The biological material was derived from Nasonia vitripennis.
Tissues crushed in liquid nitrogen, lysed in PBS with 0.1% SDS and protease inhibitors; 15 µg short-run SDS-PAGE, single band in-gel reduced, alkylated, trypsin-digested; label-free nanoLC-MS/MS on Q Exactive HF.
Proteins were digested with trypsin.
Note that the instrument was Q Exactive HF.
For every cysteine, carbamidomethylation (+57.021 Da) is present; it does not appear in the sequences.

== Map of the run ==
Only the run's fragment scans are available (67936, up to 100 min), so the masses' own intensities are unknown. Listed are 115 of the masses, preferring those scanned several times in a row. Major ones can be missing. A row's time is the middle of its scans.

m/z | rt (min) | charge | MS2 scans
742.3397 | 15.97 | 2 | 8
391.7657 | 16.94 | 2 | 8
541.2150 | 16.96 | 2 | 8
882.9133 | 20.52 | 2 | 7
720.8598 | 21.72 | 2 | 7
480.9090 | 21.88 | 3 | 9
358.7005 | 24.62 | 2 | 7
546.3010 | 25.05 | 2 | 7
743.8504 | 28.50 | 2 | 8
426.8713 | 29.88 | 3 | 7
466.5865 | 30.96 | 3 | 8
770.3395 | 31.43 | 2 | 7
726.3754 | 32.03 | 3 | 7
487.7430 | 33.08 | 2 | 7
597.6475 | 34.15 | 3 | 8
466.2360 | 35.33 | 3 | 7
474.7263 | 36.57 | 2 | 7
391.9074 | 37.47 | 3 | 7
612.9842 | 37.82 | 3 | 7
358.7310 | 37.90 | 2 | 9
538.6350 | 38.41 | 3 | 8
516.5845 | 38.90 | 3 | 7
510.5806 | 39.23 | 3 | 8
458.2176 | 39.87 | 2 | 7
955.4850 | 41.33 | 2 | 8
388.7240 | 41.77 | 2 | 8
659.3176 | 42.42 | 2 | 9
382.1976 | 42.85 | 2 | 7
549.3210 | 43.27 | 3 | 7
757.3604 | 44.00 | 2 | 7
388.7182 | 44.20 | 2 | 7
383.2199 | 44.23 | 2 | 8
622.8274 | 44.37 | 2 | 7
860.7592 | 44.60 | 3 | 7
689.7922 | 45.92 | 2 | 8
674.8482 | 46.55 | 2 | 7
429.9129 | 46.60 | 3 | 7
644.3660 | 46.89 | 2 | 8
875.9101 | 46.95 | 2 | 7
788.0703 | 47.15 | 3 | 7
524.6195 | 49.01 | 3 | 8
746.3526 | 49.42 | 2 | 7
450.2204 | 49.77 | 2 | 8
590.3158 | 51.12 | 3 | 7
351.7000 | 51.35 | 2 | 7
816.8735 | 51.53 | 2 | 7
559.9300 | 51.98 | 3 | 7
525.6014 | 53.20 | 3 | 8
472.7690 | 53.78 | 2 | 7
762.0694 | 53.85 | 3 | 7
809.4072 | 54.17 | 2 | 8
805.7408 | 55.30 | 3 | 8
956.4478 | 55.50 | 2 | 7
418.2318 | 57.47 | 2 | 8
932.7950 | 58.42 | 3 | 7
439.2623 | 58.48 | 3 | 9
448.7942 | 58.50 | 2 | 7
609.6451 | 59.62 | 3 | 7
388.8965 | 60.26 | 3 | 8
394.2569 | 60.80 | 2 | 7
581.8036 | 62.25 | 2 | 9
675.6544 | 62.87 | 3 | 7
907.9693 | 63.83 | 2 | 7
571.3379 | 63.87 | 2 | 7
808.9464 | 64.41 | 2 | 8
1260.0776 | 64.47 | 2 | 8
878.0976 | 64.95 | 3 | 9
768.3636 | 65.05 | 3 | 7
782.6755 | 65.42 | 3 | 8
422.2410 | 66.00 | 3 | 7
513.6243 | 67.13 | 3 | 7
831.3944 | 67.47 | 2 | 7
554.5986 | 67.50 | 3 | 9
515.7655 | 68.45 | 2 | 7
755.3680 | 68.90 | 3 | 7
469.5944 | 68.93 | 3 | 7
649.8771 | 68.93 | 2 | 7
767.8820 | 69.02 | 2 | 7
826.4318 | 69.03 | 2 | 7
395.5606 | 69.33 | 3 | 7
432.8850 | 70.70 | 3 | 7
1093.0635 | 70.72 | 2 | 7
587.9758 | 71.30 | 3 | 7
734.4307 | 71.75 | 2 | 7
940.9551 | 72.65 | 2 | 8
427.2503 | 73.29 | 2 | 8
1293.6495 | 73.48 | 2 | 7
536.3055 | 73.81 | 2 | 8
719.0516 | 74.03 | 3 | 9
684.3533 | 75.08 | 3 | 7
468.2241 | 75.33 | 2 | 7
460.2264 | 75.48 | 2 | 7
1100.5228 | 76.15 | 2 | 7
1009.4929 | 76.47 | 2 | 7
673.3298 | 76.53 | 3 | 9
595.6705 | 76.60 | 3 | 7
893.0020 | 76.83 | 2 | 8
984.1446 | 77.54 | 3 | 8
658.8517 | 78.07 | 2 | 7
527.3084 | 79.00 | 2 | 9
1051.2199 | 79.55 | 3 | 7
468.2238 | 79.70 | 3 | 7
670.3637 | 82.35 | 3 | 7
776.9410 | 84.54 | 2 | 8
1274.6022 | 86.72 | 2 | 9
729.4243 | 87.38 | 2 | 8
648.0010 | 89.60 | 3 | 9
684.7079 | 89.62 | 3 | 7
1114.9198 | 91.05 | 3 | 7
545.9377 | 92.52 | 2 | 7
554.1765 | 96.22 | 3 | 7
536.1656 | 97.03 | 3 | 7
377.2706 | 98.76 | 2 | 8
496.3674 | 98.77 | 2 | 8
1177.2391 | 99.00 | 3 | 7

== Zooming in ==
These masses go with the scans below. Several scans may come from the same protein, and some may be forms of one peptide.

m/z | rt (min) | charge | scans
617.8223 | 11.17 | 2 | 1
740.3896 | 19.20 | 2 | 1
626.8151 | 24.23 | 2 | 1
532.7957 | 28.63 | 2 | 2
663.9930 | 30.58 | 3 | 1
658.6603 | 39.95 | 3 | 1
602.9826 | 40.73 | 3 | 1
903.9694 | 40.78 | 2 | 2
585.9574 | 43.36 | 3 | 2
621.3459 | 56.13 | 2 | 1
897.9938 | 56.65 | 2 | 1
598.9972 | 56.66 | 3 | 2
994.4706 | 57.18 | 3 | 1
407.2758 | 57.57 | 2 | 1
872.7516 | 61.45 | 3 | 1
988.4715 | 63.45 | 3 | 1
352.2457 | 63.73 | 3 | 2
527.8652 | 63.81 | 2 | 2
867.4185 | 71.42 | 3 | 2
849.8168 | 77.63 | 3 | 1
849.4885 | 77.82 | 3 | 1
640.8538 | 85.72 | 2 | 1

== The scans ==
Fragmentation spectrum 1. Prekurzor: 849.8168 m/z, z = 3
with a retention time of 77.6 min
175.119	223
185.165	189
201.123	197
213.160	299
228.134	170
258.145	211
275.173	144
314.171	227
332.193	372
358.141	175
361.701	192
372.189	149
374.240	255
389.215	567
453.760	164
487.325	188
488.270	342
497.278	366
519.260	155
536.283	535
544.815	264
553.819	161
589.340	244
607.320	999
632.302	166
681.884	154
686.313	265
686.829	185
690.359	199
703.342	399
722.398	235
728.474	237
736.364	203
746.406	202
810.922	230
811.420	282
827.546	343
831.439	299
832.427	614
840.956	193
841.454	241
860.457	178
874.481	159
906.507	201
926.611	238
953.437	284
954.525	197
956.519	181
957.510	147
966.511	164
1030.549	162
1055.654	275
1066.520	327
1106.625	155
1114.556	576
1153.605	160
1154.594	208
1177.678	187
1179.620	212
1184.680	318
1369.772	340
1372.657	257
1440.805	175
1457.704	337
Sequence: KGNTALHIASLAGQEEVVQLLVQK at M+1, probability 0.99
Fragment matches: 258.145 = y2-NH3 | 275.173 = y2 | 361.701 = b7++ | 374.240 = y3 | 453.760 = b9++ | 487.325 = y4 | 488.270 = b10-H2O++ | 497.278 = b10++ | 544.815 = b11-H2O++ | 553.819 = b11++ | 589.340 = b12++ | 681.884 = b14++ | 722.398 = b7 | 728.474 = y6 | 746.406 = b15++ | 810.922 = b16++ | 811.420 = b16++ 13C | 827.546 = y7 | 860.457 = b17++ | 906.507 = b9 | 926.611 = y8 | 1030.549 = b20++ | 1055.654 = y9 | 1106.625 = b11 | 1177.678 = b12 | 1184.680 = y10 | 1369.772 = y12 | 1440.805 = y13

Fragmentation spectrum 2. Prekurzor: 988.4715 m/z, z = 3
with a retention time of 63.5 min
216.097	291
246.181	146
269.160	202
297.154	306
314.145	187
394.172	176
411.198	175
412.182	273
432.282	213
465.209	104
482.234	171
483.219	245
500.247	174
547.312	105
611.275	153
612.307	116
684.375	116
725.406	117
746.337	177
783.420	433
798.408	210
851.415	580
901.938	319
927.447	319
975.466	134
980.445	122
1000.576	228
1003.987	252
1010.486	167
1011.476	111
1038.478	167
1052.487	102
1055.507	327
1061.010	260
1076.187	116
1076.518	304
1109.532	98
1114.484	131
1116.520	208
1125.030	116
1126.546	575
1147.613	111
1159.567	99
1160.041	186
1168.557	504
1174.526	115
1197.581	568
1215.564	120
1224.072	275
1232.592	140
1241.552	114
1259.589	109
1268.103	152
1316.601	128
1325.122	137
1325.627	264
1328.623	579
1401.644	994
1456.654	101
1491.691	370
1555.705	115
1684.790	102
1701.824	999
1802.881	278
Sequence: GASVNAQSQNGFTPLYMAAQENHDSVVK, probability 0.99
Fragment matches: 216.097 = b3 | 246.181 = y2 | 297.154 = b4-H2O | 314.145 = int NAQ | 411.198 = b5-H2O | 412.182 = b5-NH3 | 432.282 = y4 | 482.234 = b6-H2O | 483.219 = b6-NH3 | 500.247 = b6 | 547.312 = y5 | 611.275 = b7-NH3 | 684.375 = y6 | 746.337 = y13++ | 798.408 = y7 | 851.415 = y15++ | 901.938 = y16++ | 927.447 = y8 | 975.466 = y17++ | 1003.987 = y18++ | 1038.478 = y9-NH3 | 1052.487 = y19-NH3++ | 1055.507 = y9 | 1061.010 = y19++ | 1109.532 = y10-NH3 | 1116.520 = y20-NH3++ | 1125.030 = y20++ | 1126.546 = y10 | 1159.567 = y21-H2O++ | 1160.041 = y21-NH3++ | 1168.557 = y21++ | 1197.581 = y11 | 1224.072 = y22-NH3++ | 1232.592 = y22++ | 1259.589 = y23-NH3++ | 1268.103 = y23++ | 1316.601 = y24-NH3++ | 1325.122 = y24++ | 1325.627 = y24++ 13C | 1328.623 = y12 | 1491.691 = y13 | 1684.790 = y15-NH3 | 1701.824 = y15 | 1802.881 = y16

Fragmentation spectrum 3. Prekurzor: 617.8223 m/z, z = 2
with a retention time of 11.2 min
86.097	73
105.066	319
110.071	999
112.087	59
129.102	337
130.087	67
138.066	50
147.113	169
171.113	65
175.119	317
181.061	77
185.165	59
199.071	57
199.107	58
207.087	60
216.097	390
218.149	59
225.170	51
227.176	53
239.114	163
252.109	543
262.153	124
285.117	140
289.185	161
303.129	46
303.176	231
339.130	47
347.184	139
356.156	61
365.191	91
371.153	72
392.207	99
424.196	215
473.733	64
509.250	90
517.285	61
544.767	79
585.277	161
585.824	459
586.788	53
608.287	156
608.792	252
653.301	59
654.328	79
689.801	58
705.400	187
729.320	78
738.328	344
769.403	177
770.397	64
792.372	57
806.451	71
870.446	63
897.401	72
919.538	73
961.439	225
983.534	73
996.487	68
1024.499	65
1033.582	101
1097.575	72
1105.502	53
Sequence: HNITPM[+15.9949]HVAAK, probability 0.99
Fragment matches: 86.097 = imm. L/I | 110.071 = imm. H | 129.102 = y1-H2O | 130.087 = y1-NH3 | 147.113 = y1 | 218.149 = y2 | 252.109 = b2 | 289.185 = y3 | 347.184 = b3-H2O | 365.191 = b3 | 424.196 = b7++ | 473.733 = b8++ | 509.250 = b9++ | 544.767 = b10++ | 585.824 = precursor-CH4SO++ | 705.400 = y7-CH4SO | 769.403 = y7 | 806.451 = y8-CH4SO | 870.446 = y8 | 919.538 = y9-CH4SO | 983.534 = y9 | 1033.582 = y10-CH4SO | 1097.575 = y10

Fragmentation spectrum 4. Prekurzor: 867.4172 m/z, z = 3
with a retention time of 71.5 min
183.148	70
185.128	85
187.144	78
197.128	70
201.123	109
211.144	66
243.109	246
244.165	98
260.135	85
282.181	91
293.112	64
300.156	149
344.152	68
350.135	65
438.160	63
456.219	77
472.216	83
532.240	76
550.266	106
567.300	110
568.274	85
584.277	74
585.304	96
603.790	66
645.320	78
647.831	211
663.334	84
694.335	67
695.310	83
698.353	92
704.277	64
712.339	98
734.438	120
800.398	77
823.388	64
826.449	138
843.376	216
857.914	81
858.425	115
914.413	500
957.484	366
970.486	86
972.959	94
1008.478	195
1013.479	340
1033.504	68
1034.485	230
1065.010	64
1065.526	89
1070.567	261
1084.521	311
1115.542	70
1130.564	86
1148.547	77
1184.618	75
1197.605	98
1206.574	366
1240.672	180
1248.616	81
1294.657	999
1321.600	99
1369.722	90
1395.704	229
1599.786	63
Sequence: GANQTLATEDGFTPLAVAMQQGHDK, probability 0.99
Fragment matches: 183.148 = int PL-CO | 211.144 = int PL | 243.109 = b3 | 282.181 = int PLA | 456.219 = y4 | 472.216 = b5 | 568.274 = b6-NH3 | 584.277 = y5 | 585.304 = b6 | 647.831 = y12++ | 695.310 = y6-NH3 | 698.353 = y13++ | 712.339 = y6 | 800.398 = y15++ | 843.376 = y7 | 857.914 = y16++ | 914.413 = y8 | 972.959 = y18++ | 1008.478 = y19++ | 1013.479 = y9 | 1065.010 = y20++ | 1084.521 = y10 | 1115.542 = y21++ | 1197.605 = y11 | 1294.657 = y12 | 1395.704 = y13 | 1599.786 = y15
Another precursor seems to contribute: ALDLDPTNAEALDGYR (2+, m/z 867.42): 185.128 = b2 | 300.156 = b3 | 823.388 = y7 | 1206.574 = y11 | 1321.600 = y12

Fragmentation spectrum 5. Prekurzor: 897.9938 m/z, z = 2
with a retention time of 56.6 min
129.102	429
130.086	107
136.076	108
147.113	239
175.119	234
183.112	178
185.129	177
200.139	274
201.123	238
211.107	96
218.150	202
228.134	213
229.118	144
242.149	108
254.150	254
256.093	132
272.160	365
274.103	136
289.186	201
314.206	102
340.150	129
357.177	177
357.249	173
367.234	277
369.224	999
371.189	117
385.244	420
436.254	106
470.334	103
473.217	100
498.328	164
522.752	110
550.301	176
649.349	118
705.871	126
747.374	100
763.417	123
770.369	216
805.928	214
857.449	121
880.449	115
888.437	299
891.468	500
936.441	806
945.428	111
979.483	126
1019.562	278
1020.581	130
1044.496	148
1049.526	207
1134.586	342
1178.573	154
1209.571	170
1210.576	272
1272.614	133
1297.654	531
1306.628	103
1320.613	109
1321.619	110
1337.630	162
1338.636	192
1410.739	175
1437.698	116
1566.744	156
Sequence: IASLLYDKGANVNFAAK, probability 0.99
Fragment matches: 129.102 = y1-H2O | 130.086 = y1-NH3 | 136.076 = imm. Y | 147.113 = y1 | 185.129 = b2 | 200.139 = y2-H2O | 201.123 = y2-NH3 | 218.150 = y2 | 254.150 = b3-H2O | 272.160 = b3 | 289.186 = y3 | 314.206 = int SLL | 357.249 = a4 | 367.234 = b4-H2O | 385.244 = b4 | 436.254 = y4 | 470.334 = a5 | 498.328 = b5 | 550.301 = y5 | 705.871 = y13++ | 763.417 = y7 | 805.928 = y15++ | 891.468 = y9 | 1019.562 = y10 | 1134.586 = y11 | 1297.654 = y12 | 1410.739 = y13
Another precursor seems to contribute: NEKGEATSQVVEIQELPEEPDPPR (3+, m/z 897.77): 175.119 = y1 | 369.224 = y3 | 936.441 = y8 | 945.428 = b9 | 1044.496 = b10 | 1049.526 = y9 | 1178.573 = y10 | 1306.628 = y11

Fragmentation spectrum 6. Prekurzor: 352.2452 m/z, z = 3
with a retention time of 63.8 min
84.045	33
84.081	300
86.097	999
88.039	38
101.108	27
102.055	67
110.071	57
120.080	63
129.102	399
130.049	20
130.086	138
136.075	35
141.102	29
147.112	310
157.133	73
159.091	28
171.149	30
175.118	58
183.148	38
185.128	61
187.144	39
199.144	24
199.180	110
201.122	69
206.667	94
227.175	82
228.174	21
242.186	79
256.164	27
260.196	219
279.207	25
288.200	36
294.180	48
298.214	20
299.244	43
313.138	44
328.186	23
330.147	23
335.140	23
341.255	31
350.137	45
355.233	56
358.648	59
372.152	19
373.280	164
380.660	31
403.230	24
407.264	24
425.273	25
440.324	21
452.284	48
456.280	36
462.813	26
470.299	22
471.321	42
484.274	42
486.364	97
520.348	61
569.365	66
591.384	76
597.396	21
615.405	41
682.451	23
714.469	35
Sequence: IKVVELLLK, probability 0.99
Fragment matches: 84.045 = imm. E-H2O | 84.081 = imm. K-NH3 | 86.097 = imm. L/I | 101.108 = imm. K | 102.055 = imm. E | 129.102 = y1-H2O | 130.086 = y1-NH3 | 147.112 = y1 | 171.149 = int VV-CO | 187.144 = y3++ | 199.144 = int VV | 199.180 = int LL-CO | 227.175 = int LL | 242.186 = b2 | 260.196 = y2 | 328.186 = int VVE | 341.255 = b3 | 373.280 = y3 | 440.324 = b4 | 456.280 = int KVVE | 462.813 = y8-NH3++ | 471.321 = y8++ | 486.364 = y4 | 569.365 = b5 | 597.396 = y5-H2O | 615.405 = y5 | 682.451 = b6 | 714.469 = y6

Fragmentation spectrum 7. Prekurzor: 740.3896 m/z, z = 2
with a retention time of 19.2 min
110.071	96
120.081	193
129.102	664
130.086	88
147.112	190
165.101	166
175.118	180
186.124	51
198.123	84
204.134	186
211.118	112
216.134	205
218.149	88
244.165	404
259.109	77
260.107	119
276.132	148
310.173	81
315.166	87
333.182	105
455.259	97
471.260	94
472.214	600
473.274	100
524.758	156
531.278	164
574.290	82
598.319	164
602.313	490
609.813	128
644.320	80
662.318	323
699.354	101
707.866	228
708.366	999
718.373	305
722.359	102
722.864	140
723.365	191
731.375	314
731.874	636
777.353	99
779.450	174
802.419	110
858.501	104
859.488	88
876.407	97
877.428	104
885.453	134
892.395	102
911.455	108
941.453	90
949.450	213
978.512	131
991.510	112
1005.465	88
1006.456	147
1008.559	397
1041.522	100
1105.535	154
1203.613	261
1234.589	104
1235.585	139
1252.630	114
Sequence: AREDQTPLHVASR, probability 0.99
Fragment matches: 110.071 = imm. H | 175.118 = y1 | 211.118 = b2-NH3 | 333.182 = y3 | 472.214 = b4 | 524.758 = b9++ | 574.290 = b10++ | 609.813 = b11++ | 644.320 = b12-H2O++ | 731.375 = precursor-H2O++ | 731.874 = precursor-NH3++ | 779.450 = y7 | 911.455 = b8 | 1008.559 = y9 | 1235.585 = y11-NH3 | 1252.630 = y11
Another precursor seems to contribute: LSNRPAYM[+15.9949]PTEGK (2+, m/z 740.36): 147.112 = y1 | 204.134 = y2 | 315.166 = b3 | 531.278 = y5 | 802.419 = b7 | 949.450 = b8

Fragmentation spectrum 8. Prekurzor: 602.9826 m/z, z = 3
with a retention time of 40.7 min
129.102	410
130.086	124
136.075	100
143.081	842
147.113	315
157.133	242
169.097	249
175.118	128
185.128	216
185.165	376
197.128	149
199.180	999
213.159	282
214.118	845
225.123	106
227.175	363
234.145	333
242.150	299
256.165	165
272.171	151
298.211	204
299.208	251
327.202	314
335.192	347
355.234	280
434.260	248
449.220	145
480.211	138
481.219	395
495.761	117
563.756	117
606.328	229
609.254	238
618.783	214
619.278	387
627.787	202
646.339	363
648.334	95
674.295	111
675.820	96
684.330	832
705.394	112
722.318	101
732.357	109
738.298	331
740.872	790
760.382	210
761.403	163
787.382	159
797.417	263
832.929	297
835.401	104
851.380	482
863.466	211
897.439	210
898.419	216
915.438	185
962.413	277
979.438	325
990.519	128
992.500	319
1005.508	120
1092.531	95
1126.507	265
Sequence: AAALLLQNDHNPDVTSK, probability 0.99
Fragment matches: 129.102 = y1-H2O | 130.086 = y1-NH3 | 143.081 = b2 | 147.113 = y1 | 157.133 = int AL-CO | 185.128 = int AL | 214.118 = b3 | 234.145 = y2 | 242.150 = int LQ | 256.165 = int AAL | 298.211 = int ALL | 299.208 = a4 | 327.202 = b4 | 335.192 = y3 | 434.260 = y4 | 449.220 = y8++ | 563.756 = y10++ | 618.783 = y11-H2O++ | 619.278 = y11-NH3++ | 627.787 = y11++ | 646.339 = y6 | 675.820 = y12-NH3++ | 684.330 = y12++ | 732.357 = y13-NH3++ | 740.872 = y13++ | 760.382 = y7 | 797.417 = y14++ | 832.929 = y15++ | 897.439 = y8 | 1126.507 = y10
Another precursor seems to contribute: LIQLEEDM[+15.9949]AK (2+, m/z 603.31): 227.175 = b2 | 355.234 = b3 | 480.211 = y4 | 609.254 = y5 | 738.298 = y6 | 851.380 = y7 | 979.438 = y8

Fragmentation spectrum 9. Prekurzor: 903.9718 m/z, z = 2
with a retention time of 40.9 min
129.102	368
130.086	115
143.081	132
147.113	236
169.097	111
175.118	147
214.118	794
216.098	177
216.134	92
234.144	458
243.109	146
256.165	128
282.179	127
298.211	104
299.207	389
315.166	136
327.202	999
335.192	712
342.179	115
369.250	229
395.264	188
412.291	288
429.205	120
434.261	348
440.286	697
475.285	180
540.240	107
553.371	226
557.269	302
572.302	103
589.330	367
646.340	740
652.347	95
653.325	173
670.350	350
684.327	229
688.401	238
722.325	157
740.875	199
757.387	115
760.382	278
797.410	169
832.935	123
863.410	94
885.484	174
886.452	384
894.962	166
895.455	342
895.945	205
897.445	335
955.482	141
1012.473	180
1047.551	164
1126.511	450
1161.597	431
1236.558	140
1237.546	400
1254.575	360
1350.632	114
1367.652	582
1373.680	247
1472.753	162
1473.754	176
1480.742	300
The same neutral mass as scan 8, at another charge and at about the same time. Shared peaks include scan 8's y6, y7, y8, y10, y12++, y13++, y14++ and y15++.
Sequence: AAALLLQNDHNPDVTSK, probability 0.99
Fragment matches: 129.102 = y1-H2O | 130.086 = y1-NH3 | 143.081 = b2 | 147.113 = y1 | 214.118 = b3 | 216.134 = y2-H2O | 234.144 = y2 | 243.109 = int QN | 256.165 = int AAL | 298.211 = int ALL | 299.207 = a4 | 327.202 = b4 | 335.192 = y3 | 369.250 = int AALL | 412.291 = a5 | 434.261 = y4 | 440.286 = b5 | 553.371 = b6 | 572.302 = b11-H2O++ | 646.340 = y6 | 684.327 = y12++ | 740.875 = y13++ | 760.382 = y7 | 797.410 = y14++ | 832.935 = y15++ | 894.962 = precursor-H2O++ | 895.455 = precursor-NH3++ | 897.445 = y8 | 1012.473 = y9 | 1047.551 = b10 | 1126.511 = y10 | 1161.597 = b11 | 1236.558 = y11-H2O | 1237.546 = y11-NH3 | 1254.575 = y11 | 1350.632 = y12-NH3 | 1367.652 = y12 | 1373.680 = b13 | 1472.753 = b14 | 1473.754 = b14 13C | 1480.742 = y13

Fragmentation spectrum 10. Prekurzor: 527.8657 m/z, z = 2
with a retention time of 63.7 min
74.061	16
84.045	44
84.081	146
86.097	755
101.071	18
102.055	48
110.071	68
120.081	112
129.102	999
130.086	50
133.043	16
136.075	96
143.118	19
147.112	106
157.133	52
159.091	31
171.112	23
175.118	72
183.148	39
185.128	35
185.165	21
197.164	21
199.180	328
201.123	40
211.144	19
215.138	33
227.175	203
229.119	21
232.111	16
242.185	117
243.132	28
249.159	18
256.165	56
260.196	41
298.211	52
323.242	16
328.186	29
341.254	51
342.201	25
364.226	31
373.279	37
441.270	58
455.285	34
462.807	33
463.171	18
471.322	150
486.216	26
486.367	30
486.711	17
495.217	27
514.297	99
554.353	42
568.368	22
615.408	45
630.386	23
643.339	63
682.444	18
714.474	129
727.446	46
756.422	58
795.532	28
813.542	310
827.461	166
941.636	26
The same neutral mass as scan 6, at another charge and at about the same time. The peaks in common include that scan's b6, y1, y2, y3, y4, y5, y6 and y8++.
Sequence: IKVVELLLK, probability 0.99
Fragment matches: 84.045 = imm. E-H2O | 84.081 = imm. K-NH3 | 86.097 = imm. L/I | 102.055 = imm. E | 129.102 = y1-H2O | 130.086 = y1-NH3 | 147.112 = y1 | 242.185 = b2 | 260.196 = y2 | 323.242 = b3-H2O | 328.186 = int VVE | 341.254 = b3 | 342.201 = int VEL | 373.279 = y3 | 441.270 = int VVEL | 455.285 = int VELL | 462.807 = y8-NH3++ | 471.322 = y8++ | 486.367 = y4 | 615.408 = y5 | 682.444 = b6 | 714.474 = y6 | 795.532 = b7 | 813.542 = y7 | 941.636 = y8

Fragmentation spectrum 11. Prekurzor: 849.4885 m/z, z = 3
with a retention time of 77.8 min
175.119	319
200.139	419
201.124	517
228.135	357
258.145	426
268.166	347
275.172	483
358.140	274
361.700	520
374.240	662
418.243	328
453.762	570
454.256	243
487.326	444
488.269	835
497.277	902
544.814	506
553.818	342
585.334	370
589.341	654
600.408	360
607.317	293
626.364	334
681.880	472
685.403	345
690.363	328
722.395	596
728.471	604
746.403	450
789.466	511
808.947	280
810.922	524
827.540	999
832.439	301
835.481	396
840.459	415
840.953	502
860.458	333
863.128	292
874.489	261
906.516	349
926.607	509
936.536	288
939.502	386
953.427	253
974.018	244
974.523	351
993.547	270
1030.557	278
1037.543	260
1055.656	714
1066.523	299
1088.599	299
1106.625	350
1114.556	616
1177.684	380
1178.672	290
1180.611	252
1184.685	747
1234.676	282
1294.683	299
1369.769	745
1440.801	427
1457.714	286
Sequence: KGNTALHIASLAGQEEVVQLLVQK, probability 0.90
Fragment matches: 200.139 = int VQ-CO | 201.124 = int SL | 228.135 = int VQ | 258.145 = y2-NH3 | 275.172 = y2 | 361.700 = b7++ | 374.240 = y3 | 418.243 = b8++ | 453.762 = b9++ | 487.326 = y4 | 488.269 = b10-H2O++ | 497.277 = b10++ | 544.814 = b11-H2O++ | 553.818 = b11++ | 585.334 = b6 | 589.341 = b12++ | 600.408 = y5 | 681.880 = b14++ | 722.395 = b7 | 728.471 = y6 | 746.403 = b15++ | 810.922 = b16++ | 827.540 = y7 | 835.481 = b8 | 860.458 = b17++ | 906.516 = b9 | 926.607 = y8 | 974.018 = b19++ | 974.523 = b19++ 13C | 993.547 = b10 | 1030.557 = b20++ | 1055.656 = y9 | 1106.625 = b11 | 1177.684 = b12 | 1184.685 = y10 | 1234.676 = b13 | 1369.769 = y12 | 1440.801 = y13

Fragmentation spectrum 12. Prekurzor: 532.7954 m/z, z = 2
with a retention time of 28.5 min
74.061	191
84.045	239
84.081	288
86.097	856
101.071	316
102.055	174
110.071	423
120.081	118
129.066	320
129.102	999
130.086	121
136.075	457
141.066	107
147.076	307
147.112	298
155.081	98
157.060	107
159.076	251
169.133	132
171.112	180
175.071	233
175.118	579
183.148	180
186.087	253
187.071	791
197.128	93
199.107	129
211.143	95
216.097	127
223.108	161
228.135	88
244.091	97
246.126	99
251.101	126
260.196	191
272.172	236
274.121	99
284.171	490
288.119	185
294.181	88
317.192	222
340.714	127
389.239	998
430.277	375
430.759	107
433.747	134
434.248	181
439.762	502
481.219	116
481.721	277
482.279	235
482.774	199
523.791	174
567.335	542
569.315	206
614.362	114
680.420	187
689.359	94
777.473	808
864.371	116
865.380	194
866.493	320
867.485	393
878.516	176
Sequence: GETPLHLAAR, probability 0.99
Fragment matches: 74.061 = imm. T | 84.045 = imm. E-H2O | 86.097 = imm. L/I | 102.055 = imm. E | 110.071 = imm. H | 159.076 = a2 | 171.112 = int TP-CO | 175.118 = y1 | 183.148 = int PL-CO | 187.071 = b2 | 199.107 = int TP | 211.143 = int PL | 284.171 = y5++ | 288.119 = b3 | 317.192 = y3 | 340.714 = y6++ | 389.239 = y7++ | 430.277 = y4 | 430.759 = y8-H2O++ | 439.762 = y8++ | 523.791 = precursor-H2O++ | 567.335 = y5 | 680.420 = y6 | 777.473 = y7 | 878.516 = y8

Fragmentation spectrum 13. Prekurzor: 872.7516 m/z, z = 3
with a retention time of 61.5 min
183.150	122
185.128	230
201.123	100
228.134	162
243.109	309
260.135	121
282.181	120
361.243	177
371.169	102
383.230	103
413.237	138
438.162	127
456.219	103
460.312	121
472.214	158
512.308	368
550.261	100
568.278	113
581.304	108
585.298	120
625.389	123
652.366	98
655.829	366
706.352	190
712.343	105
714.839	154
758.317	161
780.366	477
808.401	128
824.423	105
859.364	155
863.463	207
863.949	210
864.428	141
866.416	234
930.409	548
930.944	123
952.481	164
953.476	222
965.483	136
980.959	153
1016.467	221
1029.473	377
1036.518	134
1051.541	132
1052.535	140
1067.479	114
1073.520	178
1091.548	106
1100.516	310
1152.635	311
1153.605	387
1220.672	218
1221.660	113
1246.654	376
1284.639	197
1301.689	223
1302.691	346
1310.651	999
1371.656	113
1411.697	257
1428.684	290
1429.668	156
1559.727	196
Against scan 4, this peptide measures about 16.00 Da heavier. The peaks in common include that scan's b3, b5, b6, y4 and y6. Moved by the same mass: scan 4's y7 to 859.364, y8 to 930.409, y9 to 1029.473, y10 to 1100.516, y12 to 1310.651.
Sequence: GANQTLATEDGFTPLAVAM[+15.9949]QQGHDK, probability 0.99
Fragment matches: 243.109 = b3 | 282.181 = int PLA | 371.169 = b4 | 383.230 = int TPLA | 456.219 = y4 | 472.214 = b5 | 568.278 = b6-NH3 | 585.298 = b6 | 655.829 = y12++ | 706.352 = y13++ | 712.343 = y6 | 808.401 = y15++ | 859.364 = y7 | 866.416 = y8-CH4SO | 930.409 = y8 | 965.483 = y9-CH4SO | 980.959 = y18++ | 1016.467 = y19++ | 1029.473 = y9 | 1036.518 = y10-CH4SO | 1100.516 = y10 | 1246.654 = y12-CH4SO | 1310.651 = y12 | 1411.697 = y13

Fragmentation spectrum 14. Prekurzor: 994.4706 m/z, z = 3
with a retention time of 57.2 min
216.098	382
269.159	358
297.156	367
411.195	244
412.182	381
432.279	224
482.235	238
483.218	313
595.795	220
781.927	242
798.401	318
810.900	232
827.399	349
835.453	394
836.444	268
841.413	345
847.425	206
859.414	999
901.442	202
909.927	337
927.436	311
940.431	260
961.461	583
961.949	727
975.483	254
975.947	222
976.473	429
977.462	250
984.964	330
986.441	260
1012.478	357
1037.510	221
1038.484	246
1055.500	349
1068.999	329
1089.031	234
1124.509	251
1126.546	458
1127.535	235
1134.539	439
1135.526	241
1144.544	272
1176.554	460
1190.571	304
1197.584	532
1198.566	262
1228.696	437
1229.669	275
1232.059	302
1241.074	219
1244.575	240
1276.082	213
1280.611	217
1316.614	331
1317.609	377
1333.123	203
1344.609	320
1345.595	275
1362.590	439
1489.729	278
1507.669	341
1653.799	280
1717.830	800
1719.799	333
Sequence: GASVNAQSQNGFTPLYM[+15.9949]AAQENHDSVVK at M+2, probability 0.99
Fragment matches: 216.098 = b3 | 297.156 = b4-H2O | 411.195 = b5-H2O | 412.182 = b5-NH3 | 432.279 = y4 | 482.235 = b6-H2O | 483.218 = b6-NH3 | 798.401 = y7 | 810.900 = y14++ | 859.414 = y15++ | 901.442 = y16-NH3++ | 909.927 = y16++ | 927.436 = y8 | 1037.510 = y9-H2O | 1038.484 = y9-NH3 | 1055.500 = y9 | 1068.999 = y19++ | 1124.509 = y20-NH3++ | 1126.546 = y10 | 1144.544 = y21-CH4SO++ | 1176.554 = y21++ | 1197.584 = y11 | 1232.059 = y22-NH3++ | 1244.575 = b13-H2O | 1276.082 = y23++ | 1280.611 = y12-CH4SO | 1333.123 = y24++ | 1344.609 = y12 | 1507.669 = y13 | 1717.830 = y15

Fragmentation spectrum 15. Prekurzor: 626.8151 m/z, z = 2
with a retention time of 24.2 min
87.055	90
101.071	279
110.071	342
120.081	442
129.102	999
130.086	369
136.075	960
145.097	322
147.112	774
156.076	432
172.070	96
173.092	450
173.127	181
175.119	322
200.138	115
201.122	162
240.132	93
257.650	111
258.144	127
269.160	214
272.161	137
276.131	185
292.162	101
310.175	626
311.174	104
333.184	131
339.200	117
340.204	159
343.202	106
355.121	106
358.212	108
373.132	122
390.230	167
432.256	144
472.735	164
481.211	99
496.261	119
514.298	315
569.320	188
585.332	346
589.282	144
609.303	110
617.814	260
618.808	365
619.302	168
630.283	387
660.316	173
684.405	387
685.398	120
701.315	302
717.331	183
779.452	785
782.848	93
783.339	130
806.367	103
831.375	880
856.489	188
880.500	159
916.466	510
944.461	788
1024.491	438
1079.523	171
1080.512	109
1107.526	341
Compared with scan 7, this peptide measures about 227.15 Da lighter. The peaks in common include that scan's y1, y3 and y7.
Sequence: EDQTPLHVASR, probability 0.99
Fragment matches: 101.071 = imm. Q | 110.071 = imm. H | 175.119 = y1 | 333.184 = y3 | 355.121 = b3-H2O | 373.132 = b3 | 390.230 = y7++ | 432.256 = y4 | 569.320 = y5 | 617.814 = precursor-H2O++ | 779.452 = y7 | 880.500 = y8
Another precursor seems to contribute: RMETAAGNLYK (2+, m/z 627.32): 147.112 = y1 | 310.175 = y2 | 660.316 = b6 | 717.331 = b7 | 831.375 = b8 | 944.461 = b9 | 1107.526 = b10

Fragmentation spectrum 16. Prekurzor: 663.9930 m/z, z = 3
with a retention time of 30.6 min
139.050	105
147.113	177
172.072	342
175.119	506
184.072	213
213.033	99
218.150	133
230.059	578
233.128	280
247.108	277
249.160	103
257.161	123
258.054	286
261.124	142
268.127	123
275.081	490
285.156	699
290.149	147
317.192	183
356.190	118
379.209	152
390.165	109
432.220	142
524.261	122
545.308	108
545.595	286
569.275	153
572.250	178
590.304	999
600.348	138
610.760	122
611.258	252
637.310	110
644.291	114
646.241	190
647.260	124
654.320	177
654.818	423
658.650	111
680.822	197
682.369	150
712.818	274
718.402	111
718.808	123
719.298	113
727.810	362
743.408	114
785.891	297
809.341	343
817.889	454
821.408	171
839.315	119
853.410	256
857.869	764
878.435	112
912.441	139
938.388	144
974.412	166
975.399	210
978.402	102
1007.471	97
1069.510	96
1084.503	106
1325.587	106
Sequence: NGLAPLHM[+15.9949]ASQGDHIDAAR, probability 0.99
Fragment matches: 172.072 = b2 | 175.119 = y1 | 257.161 = a3 | 268.127 = b3-NH3 | 285.156 = b3 | 317.192 = y3 | 356.190 = b4 | 432.220 = y4 | 545.308 = y5 | 569.275 = y16+++ | 644.291 = y12++ | 680.822 = y13-CH4SO++ | 682.369 = y6 | 712.818 = y13++ | 785.891 = y15-CH4SO++ | 817.889 = y15++ | 821.408 = y16-CH4SO++ | 853.410 = y16++ | 1069.510 = y10

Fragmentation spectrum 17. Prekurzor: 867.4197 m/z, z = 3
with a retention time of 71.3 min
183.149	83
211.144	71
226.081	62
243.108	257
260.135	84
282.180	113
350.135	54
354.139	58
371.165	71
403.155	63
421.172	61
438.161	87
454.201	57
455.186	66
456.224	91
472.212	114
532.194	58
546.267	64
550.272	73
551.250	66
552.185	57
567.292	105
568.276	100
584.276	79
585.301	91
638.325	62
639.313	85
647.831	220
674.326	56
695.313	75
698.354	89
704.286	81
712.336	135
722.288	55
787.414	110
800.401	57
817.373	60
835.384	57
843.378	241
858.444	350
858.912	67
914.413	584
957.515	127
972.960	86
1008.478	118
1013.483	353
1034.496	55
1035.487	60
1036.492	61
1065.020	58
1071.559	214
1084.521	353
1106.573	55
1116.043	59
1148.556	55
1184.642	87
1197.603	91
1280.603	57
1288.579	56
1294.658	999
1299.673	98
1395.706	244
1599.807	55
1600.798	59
The same precursor as scan 4 and at about the same time. The peaks in common include scan 4's y12++, y13, y13++, y15, y15++, y18++, y19++ and y20++.
Sequence: GANQTLATEDGFTPLAVAMQQGHDK, probability 0.99
Fragment matches: 183.149 = int PL-CO | 211.144 = int PL | 226.081 = b3-NH3 | 243.108 = b3 | 282.180 = int PLA | 354.139 = b4-NH3 | 371.165 = b4 | 421.172 = int DGFT | 454.201 = b5-H2O | 455.186 = b5-NH3 | 456.224 = y4 | 472.212 = b5 | 567.292 = b6-H2O | 568.276 = b6-NH3 | 584.276 = y5 | 585.301 = b6 | 638.325 = b7-H2O | 639.313 = b7-NH3 | 647.831 = y12++ | 695.313 = y6-NH3 | 698.354 = y13++ | 712.336 = y6 | 800.401 = y15++ | 843.378 = y7 | 914.413 = y8 | 972.960 = y18++ | 1008.478 = y19++ | 1013.483 = y9 | 1065.020 = y20++ | 1084.521 = y10 | 1197.603 = y11 | 1288.579 = b13-H2O | 1294.658 = y12 | 1395.706 = y13 | 1599.807 = y15 | 1600.798 = y15 13C

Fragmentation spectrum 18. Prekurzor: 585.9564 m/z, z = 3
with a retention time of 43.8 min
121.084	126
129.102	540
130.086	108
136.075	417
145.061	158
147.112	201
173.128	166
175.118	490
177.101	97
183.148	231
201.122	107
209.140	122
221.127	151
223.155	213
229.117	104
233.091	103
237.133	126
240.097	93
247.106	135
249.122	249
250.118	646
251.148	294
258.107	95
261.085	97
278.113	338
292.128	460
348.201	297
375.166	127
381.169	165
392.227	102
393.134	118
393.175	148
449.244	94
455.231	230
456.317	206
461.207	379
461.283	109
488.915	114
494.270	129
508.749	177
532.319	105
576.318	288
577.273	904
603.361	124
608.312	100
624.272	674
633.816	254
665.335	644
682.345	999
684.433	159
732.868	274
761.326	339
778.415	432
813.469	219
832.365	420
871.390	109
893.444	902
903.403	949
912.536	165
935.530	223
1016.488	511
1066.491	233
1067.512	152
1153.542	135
Sequence: SGFTPLHIAAHYGNDR, probability 0.99
Fragment matches: 136.075 = imm. Y | 145.061 = b2 | 175.118 = y1 | 221.127 = int FT-CO | 223.155 = int LH-CO | 249.122 = int FT | 251.148 = int LH | 292.128 = b3 | 348.201 = int PLH | 375.166 = b4-H2O | 381.169 = y6++ | 393.175 = b4 | 461.207 = y4 | 461.283 = int PLHI | 488.915 = y13+++ | 508.749 = y9++ | 532.319 = int PLHIA | 577.273 = y10++ | 603.361 = int PLHIAA | 624.272 = y5 | 633.816 = y11++ | 682.345 = y12++ | 732.868 = y13++ | 761.326 = y6 | 832.365 = y7 | 903.403 = y8 | 1016.488 = y9 | 1153.542 = y10
Another precursor seems to contribute: NYDLGNGVYR (2+, m/z 585.78): 278.113 = b2 | 494.270 = y4 | 608.312 = y5 | 665.335 = y6 | 778.415 = y7 | 893.444 = y8

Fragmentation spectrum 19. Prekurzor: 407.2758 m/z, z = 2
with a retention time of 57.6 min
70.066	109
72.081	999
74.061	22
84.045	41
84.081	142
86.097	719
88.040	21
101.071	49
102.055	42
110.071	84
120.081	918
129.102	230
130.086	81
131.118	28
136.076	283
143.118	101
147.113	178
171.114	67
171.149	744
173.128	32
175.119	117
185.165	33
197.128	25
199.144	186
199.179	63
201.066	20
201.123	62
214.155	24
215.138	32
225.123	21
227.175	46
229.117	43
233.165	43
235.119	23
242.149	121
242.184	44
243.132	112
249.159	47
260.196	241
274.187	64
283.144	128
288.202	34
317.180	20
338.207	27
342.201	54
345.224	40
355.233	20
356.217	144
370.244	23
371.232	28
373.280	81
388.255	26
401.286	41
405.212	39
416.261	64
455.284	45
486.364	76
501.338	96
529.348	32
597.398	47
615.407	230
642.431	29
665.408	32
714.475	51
Against scan 6, this peptide measures about 241.18 Da lighter. The peaks in common include scan 6's y1, y2, y3, y4, y5 and y6. Shifted by that mass: that scan's b4 to 199.144 (b2 here).
Sequence: VVELLLK, probability 0.98
Fragment matches: 72.081 = imm. V | 84.045 = imm. E-H2O | 84.081 = imm. K-NH3 | 86.097 = imm. L/I | 102.055 = imm. E | 129.102 = y1-H2O | 130.086 = y1-NH3 | 147.113 = y1 | 171.149 = a2 | 199.144 = b2 | 199.179 = int LL-CO | 201.123 = int VE-CO | 215.138 = int EL-CO | 225.123 = int EL-H2O | 227.175 = int LL | 229.117 = int VE | 242.184 = y2-H2O | 243.132 = int EL | 260.196 = y2 | 338.207 = int ELL-H2O | 342.201 = int VEL | 356.217 = int ELL | 373.280 = y3 | 455.284 = int VELL | 486.364 = y4 | 597.398 = y5-H2O | 615.407 = y5 | 714.475 = y6

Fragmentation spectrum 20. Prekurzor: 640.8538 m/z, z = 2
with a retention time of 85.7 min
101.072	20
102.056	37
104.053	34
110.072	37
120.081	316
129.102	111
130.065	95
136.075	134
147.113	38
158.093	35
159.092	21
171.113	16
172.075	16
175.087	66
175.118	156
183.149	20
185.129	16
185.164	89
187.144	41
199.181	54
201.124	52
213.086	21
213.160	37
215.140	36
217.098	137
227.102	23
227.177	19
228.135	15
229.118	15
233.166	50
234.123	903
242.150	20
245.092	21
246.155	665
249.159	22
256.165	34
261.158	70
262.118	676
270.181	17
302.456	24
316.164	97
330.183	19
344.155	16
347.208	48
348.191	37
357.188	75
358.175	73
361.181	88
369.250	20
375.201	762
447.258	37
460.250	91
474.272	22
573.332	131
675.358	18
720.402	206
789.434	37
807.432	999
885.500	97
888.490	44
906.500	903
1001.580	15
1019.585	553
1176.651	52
Sequence: NFLVSFLVDAR, probability 0.99
Fragment matches: 120.081 = imm. F | 158.093 = y1-NH3 | 175.118 = y1 | 185.164 = int LV-CO | 213.160 = int LV | 233.166 = int FL-CO | 234.123 = a2 | 245.092 = b2-NH3 | 246.155 = y2 | 261.158 = int FL | 262.118 = b2 | 330.183 = int SFL-H2O | 344.155 = y3-NH3 | 347.208 = a3 | 348.191 = int SFL | 357.188 = b3-H2O | 358.175 = b3-NH3 | 361.181 = y3 | 375.201 = b3 | 447.258 = int FLVS | 460.250 = y4 | 474.272 = b4 | 573.332 = y5 | 720.402 = y6 | 807.432 = y7 | 888.490 = y8-H2O | 906.500 = y8 | 1001.580 = y9-H2O | 1019.585 = y9

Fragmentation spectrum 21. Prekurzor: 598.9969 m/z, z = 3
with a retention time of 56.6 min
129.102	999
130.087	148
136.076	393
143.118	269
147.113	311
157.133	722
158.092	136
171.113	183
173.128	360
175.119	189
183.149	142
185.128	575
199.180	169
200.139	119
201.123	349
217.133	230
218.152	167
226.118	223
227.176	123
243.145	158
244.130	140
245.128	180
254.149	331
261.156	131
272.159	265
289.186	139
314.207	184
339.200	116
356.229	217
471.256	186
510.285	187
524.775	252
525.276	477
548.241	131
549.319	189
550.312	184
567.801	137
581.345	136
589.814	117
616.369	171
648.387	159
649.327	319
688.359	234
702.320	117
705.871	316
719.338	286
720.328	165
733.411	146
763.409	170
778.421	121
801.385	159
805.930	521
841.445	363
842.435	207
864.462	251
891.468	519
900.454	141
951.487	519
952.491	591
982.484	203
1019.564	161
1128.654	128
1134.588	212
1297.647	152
Same neutral mass as scan 5, at another charge and at about the same time. Shared peaks include scan 5's y3, y7, y9, y10, y11, y12, y13++ and y15++.
Sequence: IASLLYDKGANVNFAAK, probability 0.99
Fragment matches: 129.102 = y1-H2O | 130.087 = y1-NH3 | 136.076 = imm. Y | 147.113 = y1 | 157.133 = a2 | 185.128 = b2 | 199.180 = int LL-CO | 200.139 = y2-H2O | 201.123 = y2-NH3 | 218.152 = y2 | 227.176 = int LL | 244.130 = int DK | 254.149 = b3-H2O | 272.159 = b3 | 289.186 = y3 | 314.207 = int SLL | 510.285 = y10++ | 567.801 = y11++ | 649.327 = y12++ | 705.871 = y13++ | 763.409 = y7 | 805.930 = y15++ | 841.445 = y16++ | 891.468 = y9 | 1019.564 = y10 | 1134.588 = y11 | 1297.647 = y12

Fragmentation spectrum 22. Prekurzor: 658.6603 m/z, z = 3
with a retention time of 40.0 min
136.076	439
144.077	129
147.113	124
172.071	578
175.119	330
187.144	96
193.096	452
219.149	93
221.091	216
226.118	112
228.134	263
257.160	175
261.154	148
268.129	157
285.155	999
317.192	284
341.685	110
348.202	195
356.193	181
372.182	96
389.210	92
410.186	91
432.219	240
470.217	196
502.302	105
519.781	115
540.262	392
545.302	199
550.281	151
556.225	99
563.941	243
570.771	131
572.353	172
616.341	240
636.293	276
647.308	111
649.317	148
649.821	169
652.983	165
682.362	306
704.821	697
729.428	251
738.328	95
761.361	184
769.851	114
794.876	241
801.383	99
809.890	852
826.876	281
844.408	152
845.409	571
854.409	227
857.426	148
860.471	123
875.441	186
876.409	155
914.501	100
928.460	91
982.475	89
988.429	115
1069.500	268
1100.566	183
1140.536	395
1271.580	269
Against scan 16, this peptide measures about 16.00 Da lighter. The peaks in common include scan 16's b3, b4, y1, y3, y4, y5, y6 and y10. Shifted by that mass, divided by the ion's charge: that scan's y12++ to 636.293, y13++ to 704.821, y15++ to 809.890, y16++ to 845.409, y16+++ to 563.941.
Sequence: NGLAPLHMASQGDHIDAAR, probability 0.99
Fragment matches: 144.077 = a2 | 172.071 = b2 | 175.119 = y1 | 257.160 = a3 | 268.129 = b3-NH3 | 285.155 = b3 | 317.192 = y3 | 341.685 = y6++ | 348.202 = int PLH | 356.193 = b4 | 432.219 = y4 | 545.302 = y5 | 550.281 = int PLHMA | 563.941 = y16+++ | 570.771 = y11++ | 636.293 = y12++ | 652.983 = precursor-NH3+++ | 682.362 = y6 | 704.821 = y13++ | 761.361 = y14++ | 801.383 = y15-NH3++ | 809.890 = y15++ | 845.409 = y16++ | 854.409 = y8 | 982.475 = y9 | 1069.500 = y10 | 1140.536 = y11 | 1271.580 = y12

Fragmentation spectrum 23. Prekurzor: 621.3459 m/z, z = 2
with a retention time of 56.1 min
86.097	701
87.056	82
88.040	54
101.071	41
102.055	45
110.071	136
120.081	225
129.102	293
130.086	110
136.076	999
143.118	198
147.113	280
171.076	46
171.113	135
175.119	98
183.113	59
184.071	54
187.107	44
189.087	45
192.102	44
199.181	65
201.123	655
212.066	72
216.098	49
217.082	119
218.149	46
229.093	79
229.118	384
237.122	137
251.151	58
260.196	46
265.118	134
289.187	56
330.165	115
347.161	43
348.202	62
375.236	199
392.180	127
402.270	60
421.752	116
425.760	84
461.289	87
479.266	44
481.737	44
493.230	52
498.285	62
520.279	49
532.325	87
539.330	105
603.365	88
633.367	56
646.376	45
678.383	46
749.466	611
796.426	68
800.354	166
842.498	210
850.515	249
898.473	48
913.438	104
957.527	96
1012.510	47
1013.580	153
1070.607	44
Sequence: DLYTPLHIAAK, probability 0.99
Fragment matches: 86.097 = imm. L/I | 88.040 = a1 | 110.071 = imm. H | 129.102 = y1-H2O | 130.086 = y1-NH3 | 136.076 = imm. Y | 147.113 = y1 | 201.123 = a2 | 218.149 = y2 | 229.118 = b2 | 237.122 = int YT-CO | 251.151 = int LH | 265.118 = int YT | 289.187 = y3 | 348.202 = int PLH | 375.236 = y7++ | 392.180 = b3 | 402.270 = y4 | 425.760 = y8++ | 461.289 = int PLHI | 493.230 = b4 | 498.285 = y9-H2O++ | 532.325 = int PLHIA | 539.330 = y5 | 603.365 = int PLHIAA | 749.466 = y7 | 850.515 = y8 | 1013.580 = y9

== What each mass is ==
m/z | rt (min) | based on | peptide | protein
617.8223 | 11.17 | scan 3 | HNITPM[+15.9949]HVAAK | Ankyrin-2-like (A0A7M7Q4M8)
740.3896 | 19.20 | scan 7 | AREDQTPLHVASR | Ankyrin-2-like (A0A7M7Q4M8)
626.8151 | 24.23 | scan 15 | EDQTPLHVASR | Ankyrin-2-like (A0A7M7Q4M8)
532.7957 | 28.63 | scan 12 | GETPLHLAAR | Ankyrin-2-like (A0A7M7Q4M8)
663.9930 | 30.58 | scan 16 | NGLAPLHM[+15.9949]ASQGDHIDAAR | Ankyrin-2-like (A0A7M7Q4M8)
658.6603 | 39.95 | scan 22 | NGLAPLHMASQGDHIDAAR | Ankyrin-2-like (A0A7M7Q4M8)
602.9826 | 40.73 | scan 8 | AAALLLQNDHNPDVTSK | Ankyrin-2-like (A0A7M7Q4M8)
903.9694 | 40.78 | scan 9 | AAALLLQNDHNPDVTSK | Ankyrin-2-like (A0A7M7Q4M8)
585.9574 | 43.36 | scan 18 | SGFTPLHIAAHYGNDR | Ankyrin-2-like (A0A7M7Q4M8)
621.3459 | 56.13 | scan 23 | DLYTPLHIAAK | Ankyrin-2-like (A0A7M7Q4M8)
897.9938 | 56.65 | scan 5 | IASLLYDKGANVNFAAK | Ankyrin-2-like (A0A7M7Q4M8)
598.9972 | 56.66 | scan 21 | IASLLYDKGANVNFAAK | Ankyrin-2-like (A0A7M7Q4M8)
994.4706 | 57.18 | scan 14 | GASVNAQSQNGFTPLYM[+15.9949]AAQENHDSVVK at M+2 | Ankyrin-2-like (A0A7M7Q4M8)
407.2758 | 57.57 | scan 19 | VVELLLK | Ankyrin-2-like (A0A7M7Q4M8)
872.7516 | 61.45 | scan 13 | GANQTLATEDGFTPLAVAM[+15.9949]QQGHDK | Ankyrin-2-like (A0A7M7Q4M8)
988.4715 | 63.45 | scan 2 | GASVNAQSQNGFTPLYMAAQENHDSVVK | Ankyrin-2-like (A0A7M7Q4M8)
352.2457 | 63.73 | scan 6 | IKVVELLLK | Ankyrin-2-like (A0A7M7Q4M8)
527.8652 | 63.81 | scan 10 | IKVVELLLK | Ankyrin-2-like (A0A7M7Q4M8)
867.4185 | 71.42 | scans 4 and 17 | GANQTLATEDGFTPLAVAMQQGHDK | Ankyrin-2-like (A0A7M7Q4M8)
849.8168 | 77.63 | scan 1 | KGNTALHIASLAGQEEVVQLLVQK at M+1 | Ankyrin-2-like (A0A7M7Q4M8)
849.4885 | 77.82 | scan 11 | KGNTALHIASLAGQEEVVQLLVQK | Ankyrin-2-like (A0A7M7Q4M8)
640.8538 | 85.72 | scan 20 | NFLVSFLVDAR | a variant or close relative of Ankyrin-2-like (A0A7M7Q4M8)

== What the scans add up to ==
- Scans 1, 2, 3, 4, 5, 6, 7, 8, 9, 10, 11, 12, 13, 14, 15, 16, 17, 18, 19, 20, 21, 22 and 23: 15 peptides of Ankyrin-2-like (A0A7M7Q4M8) or of its close relatives.